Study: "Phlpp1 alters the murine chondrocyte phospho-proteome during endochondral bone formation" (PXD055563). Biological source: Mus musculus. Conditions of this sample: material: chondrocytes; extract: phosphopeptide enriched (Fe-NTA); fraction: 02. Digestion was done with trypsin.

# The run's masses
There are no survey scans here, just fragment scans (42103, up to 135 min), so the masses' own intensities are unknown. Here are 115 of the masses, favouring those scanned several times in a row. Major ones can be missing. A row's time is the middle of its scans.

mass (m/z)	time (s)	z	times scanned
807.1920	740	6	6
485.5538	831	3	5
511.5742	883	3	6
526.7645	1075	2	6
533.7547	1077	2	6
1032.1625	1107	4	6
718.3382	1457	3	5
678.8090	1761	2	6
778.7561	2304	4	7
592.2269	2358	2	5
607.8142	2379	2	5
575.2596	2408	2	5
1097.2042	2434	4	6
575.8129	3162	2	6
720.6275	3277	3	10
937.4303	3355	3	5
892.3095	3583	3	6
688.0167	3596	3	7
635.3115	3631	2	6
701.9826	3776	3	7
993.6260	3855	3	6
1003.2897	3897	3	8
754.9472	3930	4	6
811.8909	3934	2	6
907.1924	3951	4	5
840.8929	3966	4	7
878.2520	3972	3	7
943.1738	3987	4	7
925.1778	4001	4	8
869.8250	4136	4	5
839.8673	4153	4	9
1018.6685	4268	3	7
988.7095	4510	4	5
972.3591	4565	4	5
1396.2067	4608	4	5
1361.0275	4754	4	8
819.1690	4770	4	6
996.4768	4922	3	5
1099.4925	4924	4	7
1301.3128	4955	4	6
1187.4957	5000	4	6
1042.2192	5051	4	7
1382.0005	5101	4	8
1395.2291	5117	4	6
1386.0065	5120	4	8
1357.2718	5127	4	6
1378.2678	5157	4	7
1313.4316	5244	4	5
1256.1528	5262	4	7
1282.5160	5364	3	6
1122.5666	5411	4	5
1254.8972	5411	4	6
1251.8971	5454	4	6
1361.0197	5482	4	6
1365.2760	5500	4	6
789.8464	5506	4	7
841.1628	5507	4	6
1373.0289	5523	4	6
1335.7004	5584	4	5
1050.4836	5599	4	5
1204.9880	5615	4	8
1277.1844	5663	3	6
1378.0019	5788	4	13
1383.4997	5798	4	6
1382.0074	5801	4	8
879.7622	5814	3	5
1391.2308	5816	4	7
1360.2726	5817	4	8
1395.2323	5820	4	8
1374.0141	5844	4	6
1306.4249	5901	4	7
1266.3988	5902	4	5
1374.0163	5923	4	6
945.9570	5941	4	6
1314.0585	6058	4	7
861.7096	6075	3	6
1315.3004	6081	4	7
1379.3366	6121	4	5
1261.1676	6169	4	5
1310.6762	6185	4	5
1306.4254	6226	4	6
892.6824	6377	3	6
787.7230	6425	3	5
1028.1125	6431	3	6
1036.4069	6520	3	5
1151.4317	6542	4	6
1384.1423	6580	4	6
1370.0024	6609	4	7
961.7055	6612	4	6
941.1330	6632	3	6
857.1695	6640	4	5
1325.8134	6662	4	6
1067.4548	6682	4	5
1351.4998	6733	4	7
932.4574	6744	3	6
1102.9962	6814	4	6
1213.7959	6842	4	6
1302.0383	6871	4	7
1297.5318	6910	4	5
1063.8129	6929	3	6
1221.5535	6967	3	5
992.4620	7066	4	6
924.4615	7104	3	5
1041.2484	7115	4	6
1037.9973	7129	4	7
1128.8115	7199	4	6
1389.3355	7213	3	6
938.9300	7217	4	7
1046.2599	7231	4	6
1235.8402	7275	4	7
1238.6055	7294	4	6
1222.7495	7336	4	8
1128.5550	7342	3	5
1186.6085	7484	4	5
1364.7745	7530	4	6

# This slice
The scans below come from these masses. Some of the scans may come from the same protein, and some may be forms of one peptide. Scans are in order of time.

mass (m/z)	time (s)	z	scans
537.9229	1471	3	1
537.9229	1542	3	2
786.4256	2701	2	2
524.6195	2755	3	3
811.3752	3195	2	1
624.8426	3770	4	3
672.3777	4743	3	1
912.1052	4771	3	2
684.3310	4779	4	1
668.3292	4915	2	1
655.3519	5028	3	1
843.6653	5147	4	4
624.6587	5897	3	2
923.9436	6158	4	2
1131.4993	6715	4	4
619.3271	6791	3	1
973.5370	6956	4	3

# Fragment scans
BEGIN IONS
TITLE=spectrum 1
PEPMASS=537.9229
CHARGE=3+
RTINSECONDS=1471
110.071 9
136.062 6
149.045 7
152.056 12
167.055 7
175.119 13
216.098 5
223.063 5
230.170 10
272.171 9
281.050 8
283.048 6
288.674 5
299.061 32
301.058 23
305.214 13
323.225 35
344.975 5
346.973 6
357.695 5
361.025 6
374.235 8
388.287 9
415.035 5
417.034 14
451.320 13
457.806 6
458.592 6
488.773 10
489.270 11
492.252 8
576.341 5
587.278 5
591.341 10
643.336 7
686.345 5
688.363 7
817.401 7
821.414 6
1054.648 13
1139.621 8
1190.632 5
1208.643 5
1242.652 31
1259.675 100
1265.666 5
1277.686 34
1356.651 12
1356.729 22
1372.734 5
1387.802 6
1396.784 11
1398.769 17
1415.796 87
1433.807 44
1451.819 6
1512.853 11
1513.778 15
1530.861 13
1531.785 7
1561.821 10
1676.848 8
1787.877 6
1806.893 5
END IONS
Identified fragments: 110.07 imm(H), 288.67 b2(2+), 305.21 whole tag, 451.32 y1, 576.34 b2
Possible sequences:
  (+304.21)-RDS(+79.97)S(+79.97)NHK(+304.21), 80%
Protein: Neurogenic locus notch homolog protein 2 (Notch2, O35516), if the peptide is right

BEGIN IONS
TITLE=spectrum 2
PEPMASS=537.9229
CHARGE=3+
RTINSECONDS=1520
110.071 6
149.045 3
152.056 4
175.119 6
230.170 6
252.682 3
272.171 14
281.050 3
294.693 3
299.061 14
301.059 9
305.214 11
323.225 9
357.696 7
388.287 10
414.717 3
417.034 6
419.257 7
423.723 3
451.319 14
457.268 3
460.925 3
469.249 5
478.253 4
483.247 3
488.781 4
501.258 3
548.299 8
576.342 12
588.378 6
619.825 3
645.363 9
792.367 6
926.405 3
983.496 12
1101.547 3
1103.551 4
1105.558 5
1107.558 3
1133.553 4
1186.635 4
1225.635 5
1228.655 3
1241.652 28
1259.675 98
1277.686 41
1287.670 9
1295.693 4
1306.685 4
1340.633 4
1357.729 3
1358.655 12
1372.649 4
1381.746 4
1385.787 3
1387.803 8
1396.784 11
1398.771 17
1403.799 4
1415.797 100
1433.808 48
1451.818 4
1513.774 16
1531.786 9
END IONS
Identified fragments: 110.07 imm(H), 294.69 y2(2+), 305.21 whole tag, 451.32 y1, 576.34 b2, 588.38 y2, 645.36 b3-H3PO4, 926.41 b5-H3PO4
Possible sequences:
  (+304.21)-RDS(+79.97)S(+79.97)NHK(+304.21), 90%
Protein: Neurogenic locus notch homolog protein 2 (Notch2, O35516)

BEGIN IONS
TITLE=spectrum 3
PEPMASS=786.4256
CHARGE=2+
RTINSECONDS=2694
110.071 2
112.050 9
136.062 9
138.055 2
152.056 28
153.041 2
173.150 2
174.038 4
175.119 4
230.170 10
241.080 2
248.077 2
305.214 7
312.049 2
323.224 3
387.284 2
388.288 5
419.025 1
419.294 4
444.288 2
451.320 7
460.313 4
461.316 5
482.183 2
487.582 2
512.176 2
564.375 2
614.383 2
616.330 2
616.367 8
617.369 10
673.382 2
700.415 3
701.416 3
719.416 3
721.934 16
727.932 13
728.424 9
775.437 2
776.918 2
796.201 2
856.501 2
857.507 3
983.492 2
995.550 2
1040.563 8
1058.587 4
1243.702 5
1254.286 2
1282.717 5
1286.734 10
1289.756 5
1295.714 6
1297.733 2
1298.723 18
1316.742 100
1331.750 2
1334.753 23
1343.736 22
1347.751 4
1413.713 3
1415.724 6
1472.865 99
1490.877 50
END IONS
Identified fragments: 305.21 whole tag, 451.32 y1, 461.32 b1, 614.38 y2, 617.37 b3-H3PO4, 701.42 y3, 857.51 y5
Possible sequences:
  (+304.21)-RSS(+79.97)GVSYK(+304.21), 55%
  (+304.21)-RS(+79.97)SGVSYK(+304.21), 30%
Protein: Cation-independent mannose-6-phosphate receptor (Igf2r, Q07113)

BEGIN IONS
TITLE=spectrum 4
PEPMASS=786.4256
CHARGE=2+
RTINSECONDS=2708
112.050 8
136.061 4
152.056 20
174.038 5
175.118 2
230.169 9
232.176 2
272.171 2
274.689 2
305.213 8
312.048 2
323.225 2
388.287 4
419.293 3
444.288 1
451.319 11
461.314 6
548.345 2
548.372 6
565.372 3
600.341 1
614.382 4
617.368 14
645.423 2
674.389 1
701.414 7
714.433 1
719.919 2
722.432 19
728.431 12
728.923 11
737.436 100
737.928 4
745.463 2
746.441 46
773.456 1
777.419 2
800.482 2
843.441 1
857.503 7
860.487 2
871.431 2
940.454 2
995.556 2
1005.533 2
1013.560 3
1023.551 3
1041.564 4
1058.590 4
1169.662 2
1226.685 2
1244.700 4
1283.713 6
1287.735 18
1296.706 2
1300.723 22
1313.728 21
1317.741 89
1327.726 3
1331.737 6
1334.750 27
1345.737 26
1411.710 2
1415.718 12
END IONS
Identified fragments: 305.21 whole tag, 451.32 y1, 461.31 b1, 548.35 b2, 614.38 y2, 617.37 b3-H3PO4, 674.39 b4-H3PO4, 701.41 y3, 737.44 prec-H3PO4(2+), 773.46 b5-H3PO4, 777.42 prec-H2O(2+), 800.48 y4, 843.44 a5, 857.50 y5, 860.49 b6-H3PO4, 871.43 b5, 940.45 b6-H2O, 1013.56 y7-H3PO4, 1023.55 b7-H3PO4
Possible sequences:
  (+304.21)-RSS(+79.97)GVSYK(+304.21), 95%
Protein: Cation-independent mannose-6-phosphate receptor (Igf2r, Q07113)

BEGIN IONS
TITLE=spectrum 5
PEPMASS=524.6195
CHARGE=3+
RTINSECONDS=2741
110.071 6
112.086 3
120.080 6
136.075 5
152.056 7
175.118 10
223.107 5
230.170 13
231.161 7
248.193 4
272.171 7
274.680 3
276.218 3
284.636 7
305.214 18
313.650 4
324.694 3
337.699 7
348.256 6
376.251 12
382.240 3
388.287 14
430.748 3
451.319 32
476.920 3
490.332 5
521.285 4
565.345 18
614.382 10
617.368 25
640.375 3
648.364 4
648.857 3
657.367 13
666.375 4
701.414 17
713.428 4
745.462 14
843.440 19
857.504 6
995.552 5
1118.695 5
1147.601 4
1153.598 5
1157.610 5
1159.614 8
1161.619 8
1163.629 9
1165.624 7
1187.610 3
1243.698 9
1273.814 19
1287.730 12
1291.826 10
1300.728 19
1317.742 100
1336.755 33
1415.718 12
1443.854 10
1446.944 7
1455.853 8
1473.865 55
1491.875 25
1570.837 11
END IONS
The same neutral mass as scan 4, at another charge. The peaks in common include that scan's y1, y2, y3 and y5.
Identified fragments: 112.09 imm(R-NH3), 136.08 imm(Y), 231.16 b1(2+), 274.68 b2(2+), 305.21 whole tag, 337.70 b4-H3PO4(2+), 430.75 b6-H3PO4(2+), 451.32 y1, 614.38 y2, 617.37 b3-H3PO4, 701.41 y3, 857.50 y5
Possible sequences:
  (+304.21)-RSS(+79.97)GVSYK(+304.21), 80%
  (+304.21)-RS(+79.97)SGVSYK(+304.21), 20%
Protein: Cation-independent mannose-6-phosphate receptor (Igf2r, Q07113)

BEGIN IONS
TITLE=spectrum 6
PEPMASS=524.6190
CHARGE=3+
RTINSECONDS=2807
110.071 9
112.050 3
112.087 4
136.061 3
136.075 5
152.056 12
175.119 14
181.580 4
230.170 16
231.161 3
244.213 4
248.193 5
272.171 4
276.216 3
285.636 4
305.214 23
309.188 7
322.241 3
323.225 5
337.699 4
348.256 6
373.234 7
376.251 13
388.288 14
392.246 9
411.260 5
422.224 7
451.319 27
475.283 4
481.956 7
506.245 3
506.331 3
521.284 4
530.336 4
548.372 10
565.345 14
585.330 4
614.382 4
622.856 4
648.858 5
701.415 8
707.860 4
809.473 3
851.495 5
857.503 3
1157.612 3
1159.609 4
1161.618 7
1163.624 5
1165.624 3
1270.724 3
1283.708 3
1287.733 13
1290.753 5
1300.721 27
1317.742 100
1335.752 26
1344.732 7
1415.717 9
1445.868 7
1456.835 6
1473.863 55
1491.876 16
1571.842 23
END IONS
The same neutral mass as scan 4, in a different charge state, but 2 min later. A modification may sit on another residue here, which would move the fragments between the two sites. Recurring here: that scan's y1, y2, y3 and y5.
Identified fragments: 112.09 imm(R-NH3), 136.08 imm(Y), 231.16 b1(2+), 305.21 whole tag, 309.19 b3-H3PO4(2+), 337.70 b4-H3PO4(2+), 451.32 y1, 530.34 b2-H3PO4, 614.38 y2, 701.42 y3, 857.50 y5, 1571.84 prec
Possible sequences:
  (+304.21)-RS(+79.97)SGVSYK(+304.21), 55%
  (+304.21)-RSS(+79.97)GVSYK(+304.21), 30%
Protein: Cation-independent mannose-6-phosphate receptor (Igf2r, Q07113)

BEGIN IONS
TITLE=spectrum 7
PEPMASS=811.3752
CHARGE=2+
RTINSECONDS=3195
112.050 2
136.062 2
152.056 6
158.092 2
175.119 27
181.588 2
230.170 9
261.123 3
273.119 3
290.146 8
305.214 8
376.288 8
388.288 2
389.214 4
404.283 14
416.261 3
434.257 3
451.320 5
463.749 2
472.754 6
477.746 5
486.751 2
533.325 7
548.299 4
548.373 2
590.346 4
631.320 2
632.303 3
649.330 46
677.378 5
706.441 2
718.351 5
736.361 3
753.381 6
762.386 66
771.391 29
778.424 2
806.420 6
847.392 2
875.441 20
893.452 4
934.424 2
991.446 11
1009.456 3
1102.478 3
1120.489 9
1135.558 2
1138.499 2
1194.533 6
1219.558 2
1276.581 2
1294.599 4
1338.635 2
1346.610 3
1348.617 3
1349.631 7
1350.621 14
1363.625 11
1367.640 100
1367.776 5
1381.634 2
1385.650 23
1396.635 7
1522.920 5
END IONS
Identified fragments: 158.09 y1-NH3, 175.12 y1, 261.12 internal PY, 273.12 y2-NH3, 290.15 y2, 305.21 whole tag, 376.29 a1, 389.21 y3, 404.28 b1, 533.33 b2, 590.35 b3, 631.32 y5-H2O, 632.30 y5-NH3, 649.33 y5, 677.38 b4, 718.35 y6-H3PO4, 762.39 prec-H3PO4(2+), 778.42 a5, 806.42 b5, 847.39 y7-H3PO4, 875.44 b6-H3PO4, 934.42 y8-H3PO4, 991.45 y9-H3PO4, 1120.49 y10-H3PO4, 1135.56 b8-H3PO4
Possible sequences:
  (+304.21)-VEGSES(+79.97)PYVDR, 99%
Protein: Splicing factor ESS-2 homolog (Ess2, O70279)

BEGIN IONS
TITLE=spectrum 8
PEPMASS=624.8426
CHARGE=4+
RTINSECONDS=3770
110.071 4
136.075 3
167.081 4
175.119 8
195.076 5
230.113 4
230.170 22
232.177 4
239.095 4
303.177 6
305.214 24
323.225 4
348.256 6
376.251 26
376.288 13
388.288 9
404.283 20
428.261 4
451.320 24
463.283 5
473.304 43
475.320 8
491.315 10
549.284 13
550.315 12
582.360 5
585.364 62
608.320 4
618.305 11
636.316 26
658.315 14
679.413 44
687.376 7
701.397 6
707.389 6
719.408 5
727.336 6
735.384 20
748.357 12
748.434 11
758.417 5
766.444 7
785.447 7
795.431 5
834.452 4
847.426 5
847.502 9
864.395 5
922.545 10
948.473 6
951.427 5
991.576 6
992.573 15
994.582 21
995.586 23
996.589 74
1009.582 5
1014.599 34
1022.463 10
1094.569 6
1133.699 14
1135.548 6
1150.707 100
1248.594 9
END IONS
Identified fragments: 175.12 y1, 305.21 whole tag, 348.26 a1, 376.25 b1, 428.26 y4, 687.38 y7, 758.42 y8, 1150.71 b6
Possible sequences:
  (+304.21)-AASPSK(+304.21)PPIS(+79.97)NASATPVGR, 85%
Protein: Anillin (Anln, Q8K298)

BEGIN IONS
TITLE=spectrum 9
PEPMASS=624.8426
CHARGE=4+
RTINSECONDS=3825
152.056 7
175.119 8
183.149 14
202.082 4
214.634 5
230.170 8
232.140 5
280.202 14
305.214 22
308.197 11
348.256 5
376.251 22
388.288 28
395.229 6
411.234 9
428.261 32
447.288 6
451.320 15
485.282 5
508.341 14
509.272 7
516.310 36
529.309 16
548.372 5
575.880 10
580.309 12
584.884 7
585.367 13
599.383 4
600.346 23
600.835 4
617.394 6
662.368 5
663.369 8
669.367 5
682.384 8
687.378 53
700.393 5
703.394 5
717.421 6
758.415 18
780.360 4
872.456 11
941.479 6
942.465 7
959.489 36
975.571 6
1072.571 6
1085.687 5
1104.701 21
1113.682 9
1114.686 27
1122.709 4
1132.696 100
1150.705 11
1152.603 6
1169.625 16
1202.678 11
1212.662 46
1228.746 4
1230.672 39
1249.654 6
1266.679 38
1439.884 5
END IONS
The same precursor as scan 8. A modification may sit on another residue here, which would move the fragments between the two sites. Shared peaks include scan 8's b1, y1, y4, y7 and y8.
Identified fragments: 175.12 y1, 202.08 internal SN, 214.63 y4(2+), 232.14 y2, 305.21 whole tag, 308.20 internal PPI, 348.26 a1, 376.25 b1, 395.23 internal PPIS, 411.23 y4-NH3, 428.26 y4, 447.29 b2, 509.27 internal PPISN, 516.31 b3-H3PO4, 529.31 y5, 580.31 internal PPISNA, 599.38 internal PSK(+304.21)-H2O, 600.35 y6, 617.39 internal PSK(+304.21), 669.37 y7-H2O, 687.38 y7, 700.39 b5-H3PO4, 758.42 y8, 780.36 b5-H2O, 872.46 y9, 941.48 y10-H2O, 942.47 y10-NH3, 959.49 y10, 1072.57 y11, 1132.70 b6-H3PO4, 1152.60 y12-NH3, 1169.63 y12, 1202.68 a6, 1212.66 b6-H2O, 1230.67 b6, 1249.65 y13-NH3, 1266.68 y13, 1439.88 b9-H3PO4
Possible sequences:
  (+304.21)-AAS(+79.97)PSK(+304.21)PPISNASATPVGR, 99%
Protein: Anillin (Anln, Q8K298)

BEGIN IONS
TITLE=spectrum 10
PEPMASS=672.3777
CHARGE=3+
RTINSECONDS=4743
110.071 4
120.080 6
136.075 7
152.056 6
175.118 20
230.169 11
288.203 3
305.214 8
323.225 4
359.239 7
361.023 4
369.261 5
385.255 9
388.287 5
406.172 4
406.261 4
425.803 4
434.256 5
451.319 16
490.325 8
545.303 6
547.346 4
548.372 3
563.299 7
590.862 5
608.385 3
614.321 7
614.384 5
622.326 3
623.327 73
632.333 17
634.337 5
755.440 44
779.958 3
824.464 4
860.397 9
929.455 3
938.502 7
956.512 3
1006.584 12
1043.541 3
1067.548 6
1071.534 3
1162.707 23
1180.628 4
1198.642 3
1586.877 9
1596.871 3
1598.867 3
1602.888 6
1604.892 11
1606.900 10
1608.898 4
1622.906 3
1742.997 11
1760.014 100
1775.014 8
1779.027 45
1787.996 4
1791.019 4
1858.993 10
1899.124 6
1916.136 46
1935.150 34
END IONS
Identified fragments: 175.12 y1, 288.20 y2, 305.21 whole tag, 359.24 y3, 369.26 b1(2+), 425.80 b2(2+), 490.33 b3(2+), 545.30 y5, 547.35 b4(2+), 622.33 b5-NH3(2+), 755.44 y7, 779.96 b9-H3PO4(2+), 824.46 y8-H3PO4, 938.50 y9-H3PO4, 1067.55 y10-H3PO4, 1162.71 b5-H3PO4, 1180.63 y11-H3PO4
Possible sequences:
  (+304.21)-K(+304.21)LENS(+79.97)PLGEALR, 99%
Protein: OCIA domain-containing protein 1 (Ociad1, Q9CRD0)

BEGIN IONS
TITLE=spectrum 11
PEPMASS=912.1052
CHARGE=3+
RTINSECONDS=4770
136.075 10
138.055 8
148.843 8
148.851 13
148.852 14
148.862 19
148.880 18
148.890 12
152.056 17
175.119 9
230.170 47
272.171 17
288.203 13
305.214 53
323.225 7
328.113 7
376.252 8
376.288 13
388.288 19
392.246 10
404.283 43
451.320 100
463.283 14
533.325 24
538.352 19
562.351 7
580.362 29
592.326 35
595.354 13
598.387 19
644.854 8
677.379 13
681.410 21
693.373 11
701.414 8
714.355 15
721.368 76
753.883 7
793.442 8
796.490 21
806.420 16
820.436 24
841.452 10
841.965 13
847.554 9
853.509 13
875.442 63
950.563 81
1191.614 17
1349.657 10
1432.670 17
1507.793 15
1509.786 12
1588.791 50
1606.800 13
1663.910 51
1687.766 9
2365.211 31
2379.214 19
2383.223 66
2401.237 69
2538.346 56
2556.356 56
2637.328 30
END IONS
Relative to scan 7, the neutral mass is about 1112.56 Da heavier. Recurring here: scan 7's b1, b2, b4 and b5.
Identified fragments: 136.08 imm(Y), 305.21 whole tag, 376.29 a1, 404.28 b1, 451.32 y1, 533.33 b2, 562.35 a3, 595.35 y8-H3PO4(2+), 598.39 y2, 677.38 b4, 796.49 y4, 806.42 b5, 853.51 y5, 875.44 b6-H3PO4, 950.56 y6, 1349.66 b10-H3PO4, 1663.91 y12-H3PO4
Possible sequences:
  (+304.21)-VEGSES(+79.97)PYVDRT(+79.97)PGPTFK(+304.21), 99%
Protein: Splicing factor ESS-2 homolog (Ess2, O70279)

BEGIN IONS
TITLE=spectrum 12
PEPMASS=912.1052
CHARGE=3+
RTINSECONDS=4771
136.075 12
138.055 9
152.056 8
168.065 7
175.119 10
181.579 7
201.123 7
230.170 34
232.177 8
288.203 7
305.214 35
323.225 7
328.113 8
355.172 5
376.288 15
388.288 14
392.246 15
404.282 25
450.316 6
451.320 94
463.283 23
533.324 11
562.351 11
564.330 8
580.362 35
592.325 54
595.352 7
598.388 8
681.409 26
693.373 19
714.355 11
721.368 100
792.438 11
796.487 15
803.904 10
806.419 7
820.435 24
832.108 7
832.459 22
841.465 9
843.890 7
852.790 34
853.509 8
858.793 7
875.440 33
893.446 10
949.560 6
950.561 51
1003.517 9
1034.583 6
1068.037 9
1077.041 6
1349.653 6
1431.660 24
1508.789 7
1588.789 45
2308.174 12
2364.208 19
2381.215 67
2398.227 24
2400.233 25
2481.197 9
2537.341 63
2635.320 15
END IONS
Same precursor as scan 11 and at about the same time. The peaks in common include that scan's b1, b2, b5, y1, y2, y4, y5 and y6.
Identified fragments: 136.08 imm(Y), 305.21 whole tag, 376.29 a1, 404.28 b1, 451.32 y1, 533.32 b2, 562.35 a3, 595.35 y8-H3PO4(2+), 598.39 y2, 796.49 y4, 806.42 b5, 832.46 y12-H3PO4(2+), 843.89 b12-H3PO4(2+), 853.51 y5, 875.44 b6-H3PO4, 950.56 y6, 1349.65 b10-H3PO4
Possible sequences:
  (+304.21)-VEGSES(+79.97)PYVDRT(+79.97)PGPTFK(+304.21), 98%
Protein: Splicing factor ESS-2 homolog (Ess2, O70279)

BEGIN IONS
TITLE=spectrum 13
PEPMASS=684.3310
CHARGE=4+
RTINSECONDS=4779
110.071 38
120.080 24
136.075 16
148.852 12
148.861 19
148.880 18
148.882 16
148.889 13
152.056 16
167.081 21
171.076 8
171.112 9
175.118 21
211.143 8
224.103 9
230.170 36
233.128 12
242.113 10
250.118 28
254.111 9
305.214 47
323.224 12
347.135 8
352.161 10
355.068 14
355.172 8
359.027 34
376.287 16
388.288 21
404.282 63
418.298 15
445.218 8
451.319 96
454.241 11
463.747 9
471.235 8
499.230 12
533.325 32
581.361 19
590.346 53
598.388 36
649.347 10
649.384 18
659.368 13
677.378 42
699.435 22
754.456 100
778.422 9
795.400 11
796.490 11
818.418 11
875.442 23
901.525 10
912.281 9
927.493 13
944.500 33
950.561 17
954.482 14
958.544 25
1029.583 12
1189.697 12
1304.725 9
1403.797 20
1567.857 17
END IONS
The same neutral mass as scan 11, at another charge and at about the same time. Recurring here: that scan's b1, b2, b4, y1, y2, y4 and y6.
Identified fragments: 120.08 imm(F), 136.08 imm(Y), 305.21 whole tag, 376.29 a1, 404.28 b1, 451.32 y1, 533.33 b2, 581.36 y2-NH3, 590.35 b3, 598.39 y2, 649.38 a4, 659.37 b4-H2O, 677.38 b4, 699.44 y3, 796.49 y4, 875.44 b6-H3PO4, 950.56 y6, 1189.70 y8-H3PO4, 1304.73 y9-H3PO4, 1403.80 y10-H3PO4
Possible sequences:
  (+304.21)-VEGSES(+79.97)PYVDRT(+79.97)PGPTFK(+304.21), 98%
Protein: Splicing factor ESS-2 homolog (Ess2, O70279)

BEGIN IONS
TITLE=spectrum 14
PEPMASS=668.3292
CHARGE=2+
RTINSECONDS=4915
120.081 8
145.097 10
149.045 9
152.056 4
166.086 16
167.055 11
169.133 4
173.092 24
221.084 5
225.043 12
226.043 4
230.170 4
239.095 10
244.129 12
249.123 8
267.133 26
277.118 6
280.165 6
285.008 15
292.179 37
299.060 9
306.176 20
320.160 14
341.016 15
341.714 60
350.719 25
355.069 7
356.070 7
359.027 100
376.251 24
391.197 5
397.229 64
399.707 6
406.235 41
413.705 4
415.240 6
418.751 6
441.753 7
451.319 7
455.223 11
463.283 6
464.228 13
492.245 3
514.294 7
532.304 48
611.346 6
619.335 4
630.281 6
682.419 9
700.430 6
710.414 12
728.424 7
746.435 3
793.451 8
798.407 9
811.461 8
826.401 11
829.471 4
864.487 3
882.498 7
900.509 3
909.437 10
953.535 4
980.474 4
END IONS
Identified fragments: 120.08 imm(F), 166.09 y1, 244.13 internal TAA, 249.12 y2-H2O, 267.13 y2, 320.16 y3-H2O, 376.25 b1, 391.20 y4-H2O, 463.28 b2, 492.25 y5-H2O, 532.30 b3-H3PO4, 619.34 prec-H3PO4(2+), 630.28 b3, 728.42 b5-H3PO4, 798.41 a5, 826.40 b5, 829.47 b6-H3PO4, 900.51 b7-H3PO4, 909.44 b6-H2O, 980.47 b7-H2O
Possible sequences:
  (+304.21)-ASS(+79.97)PVTAATF, 99%
Protein: Anillin (Anln, Q8K298)

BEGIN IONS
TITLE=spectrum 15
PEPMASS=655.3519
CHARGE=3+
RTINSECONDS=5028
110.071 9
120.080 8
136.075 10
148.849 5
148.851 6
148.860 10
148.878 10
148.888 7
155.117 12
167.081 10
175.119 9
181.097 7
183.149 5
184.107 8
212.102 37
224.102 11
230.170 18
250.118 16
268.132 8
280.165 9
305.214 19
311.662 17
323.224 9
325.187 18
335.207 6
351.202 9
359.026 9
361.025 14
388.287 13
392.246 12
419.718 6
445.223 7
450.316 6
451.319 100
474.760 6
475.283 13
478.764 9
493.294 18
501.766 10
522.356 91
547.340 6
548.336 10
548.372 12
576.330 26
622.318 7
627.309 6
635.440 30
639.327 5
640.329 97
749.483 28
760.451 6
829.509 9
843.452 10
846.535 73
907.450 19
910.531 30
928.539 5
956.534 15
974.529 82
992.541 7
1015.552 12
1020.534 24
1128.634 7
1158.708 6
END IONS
Identified fragments: 184.11 internal PN-CO, 212.10 internal PN, 305.21 whole tag, 325.19 internal LPN, 392.25 b1, 451.32 y1, 475.28 b2-H2O, 493.29 b2, 522.36 y2, 576.33 b3-CH4SO, 622.32 b3-H2O, 635.44 y3, 640.33 b3, 749.48 y4, 829.51 y5-NH3, 846.54 y5, 907.45 b6-H3PO4, 1020.53 b7-H3PO4
Possible sequences:
  (+304.21)-STM(+15.99)PTS(+79.97)LPNLAK(+304.21), 85%
  (+304.21)-STM(+15.99)PT(+79.97)SLPNLAK(+304.21), 15%
Protein: Neurogenic locus notch homolog protein 2 (Notch2, O35516)

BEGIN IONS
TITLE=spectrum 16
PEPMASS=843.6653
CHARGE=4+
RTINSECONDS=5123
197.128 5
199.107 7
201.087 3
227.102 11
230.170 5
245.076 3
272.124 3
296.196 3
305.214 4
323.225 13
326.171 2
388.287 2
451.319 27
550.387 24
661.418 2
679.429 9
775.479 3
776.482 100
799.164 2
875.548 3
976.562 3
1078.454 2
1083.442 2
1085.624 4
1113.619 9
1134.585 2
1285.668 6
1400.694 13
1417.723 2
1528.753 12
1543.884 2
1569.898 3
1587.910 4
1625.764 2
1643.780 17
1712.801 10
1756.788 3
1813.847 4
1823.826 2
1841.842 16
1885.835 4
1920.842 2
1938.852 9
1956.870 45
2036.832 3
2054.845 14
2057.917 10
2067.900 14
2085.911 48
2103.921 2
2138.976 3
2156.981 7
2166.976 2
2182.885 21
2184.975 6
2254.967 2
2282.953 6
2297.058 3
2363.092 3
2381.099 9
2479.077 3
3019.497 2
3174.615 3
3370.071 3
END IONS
Identified fragments: 197.13 internal VP, 199.11 internal PE-CO, 201.09 internal EA, 227.10 internal PE, 245.08 internal ED, 305.21 whole tag, 326.17 internal VPE, 451.32 y1, 550.39 y2, 661.42 y3-H2O, 679.43 y3, 776.48 y4, 875.55 y5, 976.56 b7, 1083.44 b17-H2O(2+), 1085.62 a8, 1113.62 b8, 1285.67 b10, 1400.69 b11, 1528.75 b12, 1625.76 b13-H2O, 1643.78 b13, 1712.80 b14-H3PO4, 1841.84 b15-H3PO4, 1956.87 b16-H3PO4, 2036.83 b16-H2O, 2054.85 b16, 2085.91 b17-H3PO4, 2184.98 b18-H3PO4, 2254.97 a18, 2282.95 b18, 2479.08 b20-H2O
Possible sequences:
  (+304.21)-AEALSSLHGDDQDS(+79.97)EDEVLTVPEVK(+304.21), 99%
Protein: Cation-independent mannose-6-phosphate receptor (Igf2r, Q07113)

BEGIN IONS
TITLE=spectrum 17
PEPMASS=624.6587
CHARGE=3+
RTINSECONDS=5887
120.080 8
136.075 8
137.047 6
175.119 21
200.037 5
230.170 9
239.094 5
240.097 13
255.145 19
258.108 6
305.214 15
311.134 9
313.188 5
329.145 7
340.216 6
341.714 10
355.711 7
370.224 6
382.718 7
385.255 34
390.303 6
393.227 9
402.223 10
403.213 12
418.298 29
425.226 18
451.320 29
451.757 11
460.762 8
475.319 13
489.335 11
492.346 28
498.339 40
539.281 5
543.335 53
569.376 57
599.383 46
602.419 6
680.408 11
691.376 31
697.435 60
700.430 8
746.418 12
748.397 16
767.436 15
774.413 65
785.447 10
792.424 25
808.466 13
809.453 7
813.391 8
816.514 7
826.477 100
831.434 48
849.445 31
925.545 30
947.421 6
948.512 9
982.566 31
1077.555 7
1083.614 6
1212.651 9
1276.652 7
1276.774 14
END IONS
Identified fragments: 175.12 y1, 240.10 internal EQ-H2O, 255.15 y2-NH3, 258.11 internal EQ, 305.21 whole tag, 311.13 internal EQA-H2O, 313.19 internal QAL, 329.15 internal EQA, 385.26 y3, 390.30 a1, 418.30 b1, 475.32 b2, 498.34 y4, 569.38 y5, 680.41 y6-NH3, 691.38 b4-H3PO4, 697.44 y6, 792.42 b5-H3PO4, 808.47 y7-H2O, 809.45 y7-NH3, 826.48 y7, 849.45 b6-H3PO4, 925.55 y8, 947.42 b6, 948.51 b7-H3PO4, 982.57 y9, 1077.56 b8-H3PO4, 1083.61 y10, 1276.65 b10-H3PO4
Possible sequences:
  (+304.21)-IGS(+79.97)M(+15.99)TGVEQALLPR, 95%
Protein: Anion exchange protein 2 (Slc4a2, P13808)

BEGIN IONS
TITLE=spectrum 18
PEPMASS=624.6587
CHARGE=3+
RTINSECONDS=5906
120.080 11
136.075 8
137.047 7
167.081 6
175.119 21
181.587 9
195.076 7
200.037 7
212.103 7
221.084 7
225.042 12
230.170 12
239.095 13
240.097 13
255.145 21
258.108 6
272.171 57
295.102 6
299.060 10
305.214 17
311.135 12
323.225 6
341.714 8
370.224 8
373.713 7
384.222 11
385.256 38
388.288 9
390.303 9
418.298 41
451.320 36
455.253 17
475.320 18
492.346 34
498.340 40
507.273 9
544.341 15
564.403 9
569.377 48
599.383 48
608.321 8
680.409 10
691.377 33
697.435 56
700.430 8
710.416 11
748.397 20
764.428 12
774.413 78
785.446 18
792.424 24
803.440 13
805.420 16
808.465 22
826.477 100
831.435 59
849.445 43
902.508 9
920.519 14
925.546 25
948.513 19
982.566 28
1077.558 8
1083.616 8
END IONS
The same precursor as scan 17 and at about the same time. Shared peaks include that scan's y3, y4, y5, y6, y7, y8, y9 and y10.
Identified fragments: 175.12 y1, 240.10 internal EQ-H2O, 255.15 y2-NH3, 258.11 internal EQ, 272.17 y2, 305.21 whole tag, 385.26 y3, 390.30 a1, 418.30 b1, 475.32 b2, 498.34 y4, 544.34 b3-H3PO4, 569.38 y5, 680.41 y6-NH3, 691.38 b4-H3PO4, 697.44 y6, 792.42 b5-H3PO4, 808.47 y7-H2O, 826.48 y7, 849.45 b6-H3PO4, 925.55 y8, 948.51 b7-H3PO4, 982.57 y9, 1077.56 b8-H3PO4, 1083.62 y10
Possible sequences:
  (+304.21)-IGS(+79.97)M(+15.99)TGVEQALLPR, 98%
Protein: Anion exchange protein 2 (Slc4a2, P13808)

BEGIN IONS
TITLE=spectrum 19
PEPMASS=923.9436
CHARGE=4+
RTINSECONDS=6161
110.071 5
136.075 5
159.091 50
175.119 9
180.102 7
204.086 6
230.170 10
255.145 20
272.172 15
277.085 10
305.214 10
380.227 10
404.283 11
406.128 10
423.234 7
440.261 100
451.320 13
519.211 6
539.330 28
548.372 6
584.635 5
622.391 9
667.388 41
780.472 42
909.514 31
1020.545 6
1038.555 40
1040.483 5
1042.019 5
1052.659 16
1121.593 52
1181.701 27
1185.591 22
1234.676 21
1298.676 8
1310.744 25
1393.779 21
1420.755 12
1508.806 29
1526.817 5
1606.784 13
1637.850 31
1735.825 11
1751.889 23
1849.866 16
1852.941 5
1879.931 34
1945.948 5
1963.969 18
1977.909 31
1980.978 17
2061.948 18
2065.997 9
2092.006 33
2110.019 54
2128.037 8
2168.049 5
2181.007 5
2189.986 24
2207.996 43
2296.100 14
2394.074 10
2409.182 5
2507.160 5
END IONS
Identified fragments: 159.09 imm(W), 175.12 y1, 255.15 y2-NH3, 272.17 y2, 277.09 internal M(+15.99)E, 305.21 whole tag, 404.28 b1, 406.13 internal M(+15.99)EE, 423.23 y4-NH3, 440.26 y4, 519.21 internal LM(+15.99)EE, 539.33 y5, 667.39 y6, 780.47 y7, 909.51 y8, 1020.55 y9-H2O, 1038.56 y9, 1040.48 b12(2+), 1052.66 b4, 1121.59 y10-CH4SO, 1181.70 b5, 1185.59 y10, 1234.68 y11-CH4SO, 1298.68 y11, 1310.74 b6, 1393.78 b7-H3PO4, 1420.76 y12-CH4SO, 1508.81 b8-H3PO4, 1606.78 b8, 1637.85 b9-H3PO4, 1735.83 b9, 1751.89 b10-H3PO4, 1849.87 b10, 2061.95 b12-H2O
Possible sequences:
  (+304.21)-VSK(+304.21)EEET(+79.97)DENETEWLM(+15.99)EEIQVPAPR, 95%
Protein: Cation-independent mannose-6-phosphate receptor (Igf2r, Q07113)

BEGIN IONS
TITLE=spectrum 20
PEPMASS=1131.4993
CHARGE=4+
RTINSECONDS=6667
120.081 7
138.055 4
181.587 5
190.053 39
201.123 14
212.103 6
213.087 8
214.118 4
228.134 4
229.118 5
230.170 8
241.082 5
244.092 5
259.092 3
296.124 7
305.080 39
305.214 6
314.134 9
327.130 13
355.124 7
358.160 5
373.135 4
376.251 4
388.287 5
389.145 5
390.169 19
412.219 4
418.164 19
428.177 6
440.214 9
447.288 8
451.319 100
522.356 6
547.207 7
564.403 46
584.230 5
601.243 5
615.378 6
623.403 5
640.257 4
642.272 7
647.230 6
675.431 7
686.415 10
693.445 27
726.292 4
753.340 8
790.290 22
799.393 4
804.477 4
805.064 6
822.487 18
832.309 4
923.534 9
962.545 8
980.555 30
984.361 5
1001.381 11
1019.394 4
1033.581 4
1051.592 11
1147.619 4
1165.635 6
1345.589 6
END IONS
Identified fragments: 120.08 imm(F), 190.05 b1, 201.12 internal SL, 212.10 internal NP, 213.09 internal DP, 214.12 internal NV, 228.13 internal LN, 229.12 internal DI, 241.08 b2-CH4SO, 244.09 internal EN, 259.09 internal EE, 296.12 internal PTD-H2O, 305.08 b2, 305.21 whole tag, 314.13 internal PTD, 327.13 internal PDN, 355.12 internal ENE-H2O, 358.16 internal DIE, 373.14 internal ENE, 390.17 a3, 412.22 internal VNPT, 418.16 b3, 428.18 internal NPTD, 440.21 internal PDNL, 451.32 y1, 547.21 b4, 564.40 y2, 640.26 internal PTDPDN, 675.43 y3-H2O, 693.45 y3, 726.29 b6-CH4SO, 790.29 b6, 804.48 y4-H2O, 822.49 y4, 923.53 y5, 962.55 y6-H2O, 980.56 y6, 1001.38 b8-H2O, 1019.39 b8, 1033.58 y7-H2O, 1051.59 y7, 1147.62 y8-H2O, 1165.64 y8, 1345.59 b11
Possible sequences:
  (+42.01)-M(+15.99)DIENEQTLNVNPTDPDNLS(+79.97)DSLFSGDEENAGTEEIK(+304.21), 25%
  (+42.01)-M(+15.99)DIENEQTLNVNPTDPDNLSDS(+79.97)LFSGDEENAGTEEIK(+304.21), 25%
  (+42.01)-M(+15.99)DIENEQTLNVNPTDPDNLSDSLFS(+79.97)GDEENAGTEEIK(+304.21), 20%
  (+42.01)-M(+15.99)DIENEQTLNVNPT(+79.97)DPDNLSDSLFSGDEENAGTEEIK(+304.21), 15%
Protein: Programmed cell death protein 4 (Pdcd4, Q61823)

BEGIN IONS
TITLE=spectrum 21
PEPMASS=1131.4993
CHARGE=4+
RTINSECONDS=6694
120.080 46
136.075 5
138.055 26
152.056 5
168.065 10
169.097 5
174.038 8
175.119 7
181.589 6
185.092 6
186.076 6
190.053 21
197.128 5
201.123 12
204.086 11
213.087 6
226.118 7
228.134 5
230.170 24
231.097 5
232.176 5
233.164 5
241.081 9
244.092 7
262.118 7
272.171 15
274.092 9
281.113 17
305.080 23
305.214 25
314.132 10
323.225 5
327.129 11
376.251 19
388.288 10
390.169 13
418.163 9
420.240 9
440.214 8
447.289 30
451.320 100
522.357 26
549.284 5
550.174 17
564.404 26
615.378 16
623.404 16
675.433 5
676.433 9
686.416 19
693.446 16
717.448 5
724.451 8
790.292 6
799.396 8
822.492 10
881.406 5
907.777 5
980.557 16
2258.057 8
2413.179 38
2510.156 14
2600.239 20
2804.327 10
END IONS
Identified fragments: 120.08 imm(F), 190.05 b1, 241.08 b2-CH4SO, 305.08 b2, 305.21 whole tag, 314.13 internal PTD, 327.13 internal PDN, 390.17 a3, 418.16 b3, 440.21 internal PDNL, 451.32 y1, 564.40 y2, 675.43 y3-H2O, 693.45 y3, 790.29 b6, 822.49 y4, 980.56 y6
Possible sequences:
  (+42.01)-M(+15.99)DIENEQT(+79.97)LNVNPTDPDNLSDSLFSGDEENAGTEEIK(+304.21), 30%
  (+42.01)-M(+15.99)DIENEQTLNVNPTDPDNLS(+79.97)DSLFSGDEENAGTEEIK(+304.21), 15%
  (+42.01)-M(+15.99)DIENEQTLNVNPTDPDNLSDS(+79.97)LFSGDEENAGTEEIK(+304.21), 15%
  (+42.01)-M(+15.99)DIENEQTLNVNPTDPDNLSDSLFS(+79.97)GDEENAGTEEIK(+304.21), 15%
Protein: Programmed cell death protein 4 (Pdcd4, Q61823), if the peptide is right

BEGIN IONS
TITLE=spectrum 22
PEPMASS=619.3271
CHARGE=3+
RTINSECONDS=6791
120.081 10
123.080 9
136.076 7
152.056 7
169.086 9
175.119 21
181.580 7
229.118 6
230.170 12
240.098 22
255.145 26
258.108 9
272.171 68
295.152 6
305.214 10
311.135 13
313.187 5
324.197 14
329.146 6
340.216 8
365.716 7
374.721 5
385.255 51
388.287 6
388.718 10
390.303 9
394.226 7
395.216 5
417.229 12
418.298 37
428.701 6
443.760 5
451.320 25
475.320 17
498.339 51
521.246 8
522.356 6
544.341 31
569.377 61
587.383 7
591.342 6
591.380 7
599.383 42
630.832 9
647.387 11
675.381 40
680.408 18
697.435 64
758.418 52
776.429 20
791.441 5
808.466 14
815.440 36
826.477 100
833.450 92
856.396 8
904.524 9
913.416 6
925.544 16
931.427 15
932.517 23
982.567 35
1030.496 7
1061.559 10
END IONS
Against scan 17, the neutral mass is about 15.99 Da lighter. The peaks in common include scan 17's y1, y3, y4, y5, y6, y7, y8 and y9. Moved by the same mass: scan 17's b6 to 931.43.
Identified fragments: 175.12 y1, 229.12 internal VE, 240.10 internal EQ-H2O, 255.15 y2-NH3, 258.11 internal EQ, 272.17 y2, 305.21 whole tag, 311.14 internal EQA-H2O, 313.19 internal QAL, 329.15 internal EQA, 385.26 y3, 390.30 a1, 418.30 b1, 475.32 b2, 498.34 y4, 544.34 b3-H3PO4, 569.38 y5, 675.38 b4-H3PO4, 680.41 y6-NH3, 697.44 y6, 776.43 b5-H3PO4, 808.47 y7-H2O, 826.48 y7, 833.45 b6-H3PO4, 856.40 b5-H2O, 913.42 b6-H2O, 925.54 y8, 931.43 b6, 932.52 b7-H3PO4, 982.57 y9, 1030.50 b7, 1061.56 b8-H3PO4
Possible sequences:
  (+304.21)-IGS(+79.97)MTGVEQALLPR, 99%
Protein: Anion exchange protein 2 (Slc4a2, P13808)

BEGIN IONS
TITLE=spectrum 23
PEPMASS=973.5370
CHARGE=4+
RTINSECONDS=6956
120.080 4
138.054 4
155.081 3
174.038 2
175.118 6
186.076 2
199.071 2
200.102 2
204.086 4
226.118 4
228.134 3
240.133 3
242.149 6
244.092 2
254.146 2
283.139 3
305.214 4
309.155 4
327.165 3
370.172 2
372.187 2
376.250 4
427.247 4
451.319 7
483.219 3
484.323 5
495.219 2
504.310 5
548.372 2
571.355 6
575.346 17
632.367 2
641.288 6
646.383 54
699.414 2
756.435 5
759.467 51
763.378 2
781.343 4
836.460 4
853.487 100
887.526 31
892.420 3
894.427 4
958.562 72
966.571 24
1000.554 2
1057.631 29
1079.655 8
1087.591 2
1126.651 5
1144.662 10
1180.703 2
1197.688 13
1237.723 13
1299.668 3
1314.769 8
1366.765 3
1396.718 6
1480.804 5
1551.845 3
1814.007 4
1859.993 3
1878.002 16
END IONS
Identified fragments: 155.08 internal PG, 175.12 y1, 200.10 internal QA, 226.12 internal PGA, 228.13 internal VQ, 242.15 internal LQ, 244.09 internal NE, 283.14 internal PGQ, 305.21 whole tag, 327.17 internal PGAT, 370.17 internal PGQS, 372.19 internal VQSG, 376.25 b1, 427.25 y8(2+), 484.32 y4, 504.31 b2, 571.36 y5, 575.35 b3, 646.38 b4, 699.41 y6, 756.44 y7, 759.47 b5, 836.46 y8-NH3, 853.49 y8, 887.53 b6, 958.56 b7, 966.57 y9, 1057.63 b8, 1079.66 y10, 1087.59 y22-NH3(2+), 1126.65 b9-H2O, 1144.66 b9, 1180.70 y11, 1197.69 b10-H2O, 1237.72 y12, 1314.77 b11, 1366.77 y13, 1480.80 y14, 1551.85 y15, 1814.01 b16, 1859.99 y19-H2O, 1878.00 y19
Possible sequences:
  (+304.21)-AQAALQAVSAVQSGNLSLPGATANEGTLLPGQSPVLR, 99%
Protein: Polypyrimidine tract-binding protein 3 (Ptbp3, Q8BHD7)

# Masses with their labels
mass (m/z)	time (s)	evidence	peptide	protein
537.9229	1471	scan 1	(+304.21)-RDS(+79.97)S(+79.97)NHK(+304.21) (uncertain)	Notch2, if the peptide is right
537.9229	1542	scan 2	(+304.21)-RDS(+79.97)S(+79.97)NHK(+304.21)	Notch2
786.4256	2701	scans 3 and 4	(+304.21)-RSS(+79.97)GVSYK(+304.21)	Igf2r
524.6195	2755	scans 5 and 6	(+304.21)-RSS(+79.97)GVSYK(+304.21) (site uncertain)	Igf2r
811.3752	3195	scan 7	(+304.21)-VEGSES(+79.97)PYVDR	Ess2
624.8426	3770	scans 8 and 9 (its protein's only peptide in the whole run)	(+304.21)-AAS(+79.97)PSK(+304.21)PPISNASATPVGR	Anln (rests on one peptide)
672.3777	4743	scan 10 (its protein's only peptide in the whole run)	(+304.21)-K(+304.21)LENS(+79.97)PLGEALR	Ociad1 (rests on one peptide)
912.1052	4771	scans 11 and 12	(+304.21)-VEGSES(+79.97)PYVDRT(+79.97)PGPTFK(+304.21)	Ess2
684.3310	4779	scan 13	(+304.21)-VEGSES(+79.97)PYVDRT(+79.97)PGPTFK(+304.21)	Ess2
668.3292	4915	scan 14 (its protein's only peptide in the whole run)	(+304.21)-ASS(+79.97)PVTAATF	Anln (rests on one peptide)
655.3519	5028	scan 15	(+304.21)-STM(+15.99)PTS(+79.97)LPNLAK(+304.21) (site uncertain)	Notch2
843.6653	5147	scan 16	(+304.21)-AEALSSLHGDDQDS(+79.97)EDEVLTVPEVK(+304.21)	Igf2r
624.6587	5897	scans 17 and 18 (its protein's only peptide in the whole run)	(+304.21)-IGS(+79.97)M(+15.99)TGVEQALLPR	Slc4a2 (rests on one peptide)
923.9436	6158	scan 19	(+304.21)-VSK(+304.21)EEET(+79.97)DENETEWLM(+15.99)EEIQVPAPR	Igf2r
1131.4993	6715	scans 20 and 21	(+42.01)-M(+15.99)DIENEQT(+79.97)LNVNPTDPDNLSDSLFSGDEENAGTEEIK(+304.21) (only a guess)	Pdcd4, if the peptide is right
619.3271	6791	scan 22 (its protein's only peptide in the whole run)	(+304.21)-IGS(+79.97)MTGVEQALLPR	Slc4a2 (rests on one peptide)
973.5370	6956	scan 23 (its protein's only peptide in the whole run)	(+304.21)-AQAALQAVSAVQSGNLSLPGATANEGTLLPGQSPVLR	Ptbp3 (rests on one peptide)

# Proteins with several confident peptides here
- Scans 2 and 15: 2 peptides of Neurogenic locus notch homolog protein 2 (Notch2, O35516). These scans cover residues 1721-1727 and 2111-2122 of its 2473 residues. Scan 1 may belong here too.
- Scans 3, 4, 5, 6, 16 and 19: 3 peptides of Cation-independent mannose-6-phosphate receptor (Igf2r, Q07113). These scans cover residues 2335-2342, 2346-2370 and 2388-2412 of its 2483 residues.
- Scans 7, 11, 12 and 13: 2 peptides of Splicing factor ESS-2 homolog (Ess2, O70279). These scans cover residues 331-348 of its 479 residues.
- Scans 8, 9 and 14: 2 peptides of Anillin (Anln, Q8K298). These scans cover residues 178-196 and 291-300 of its 1121 residues.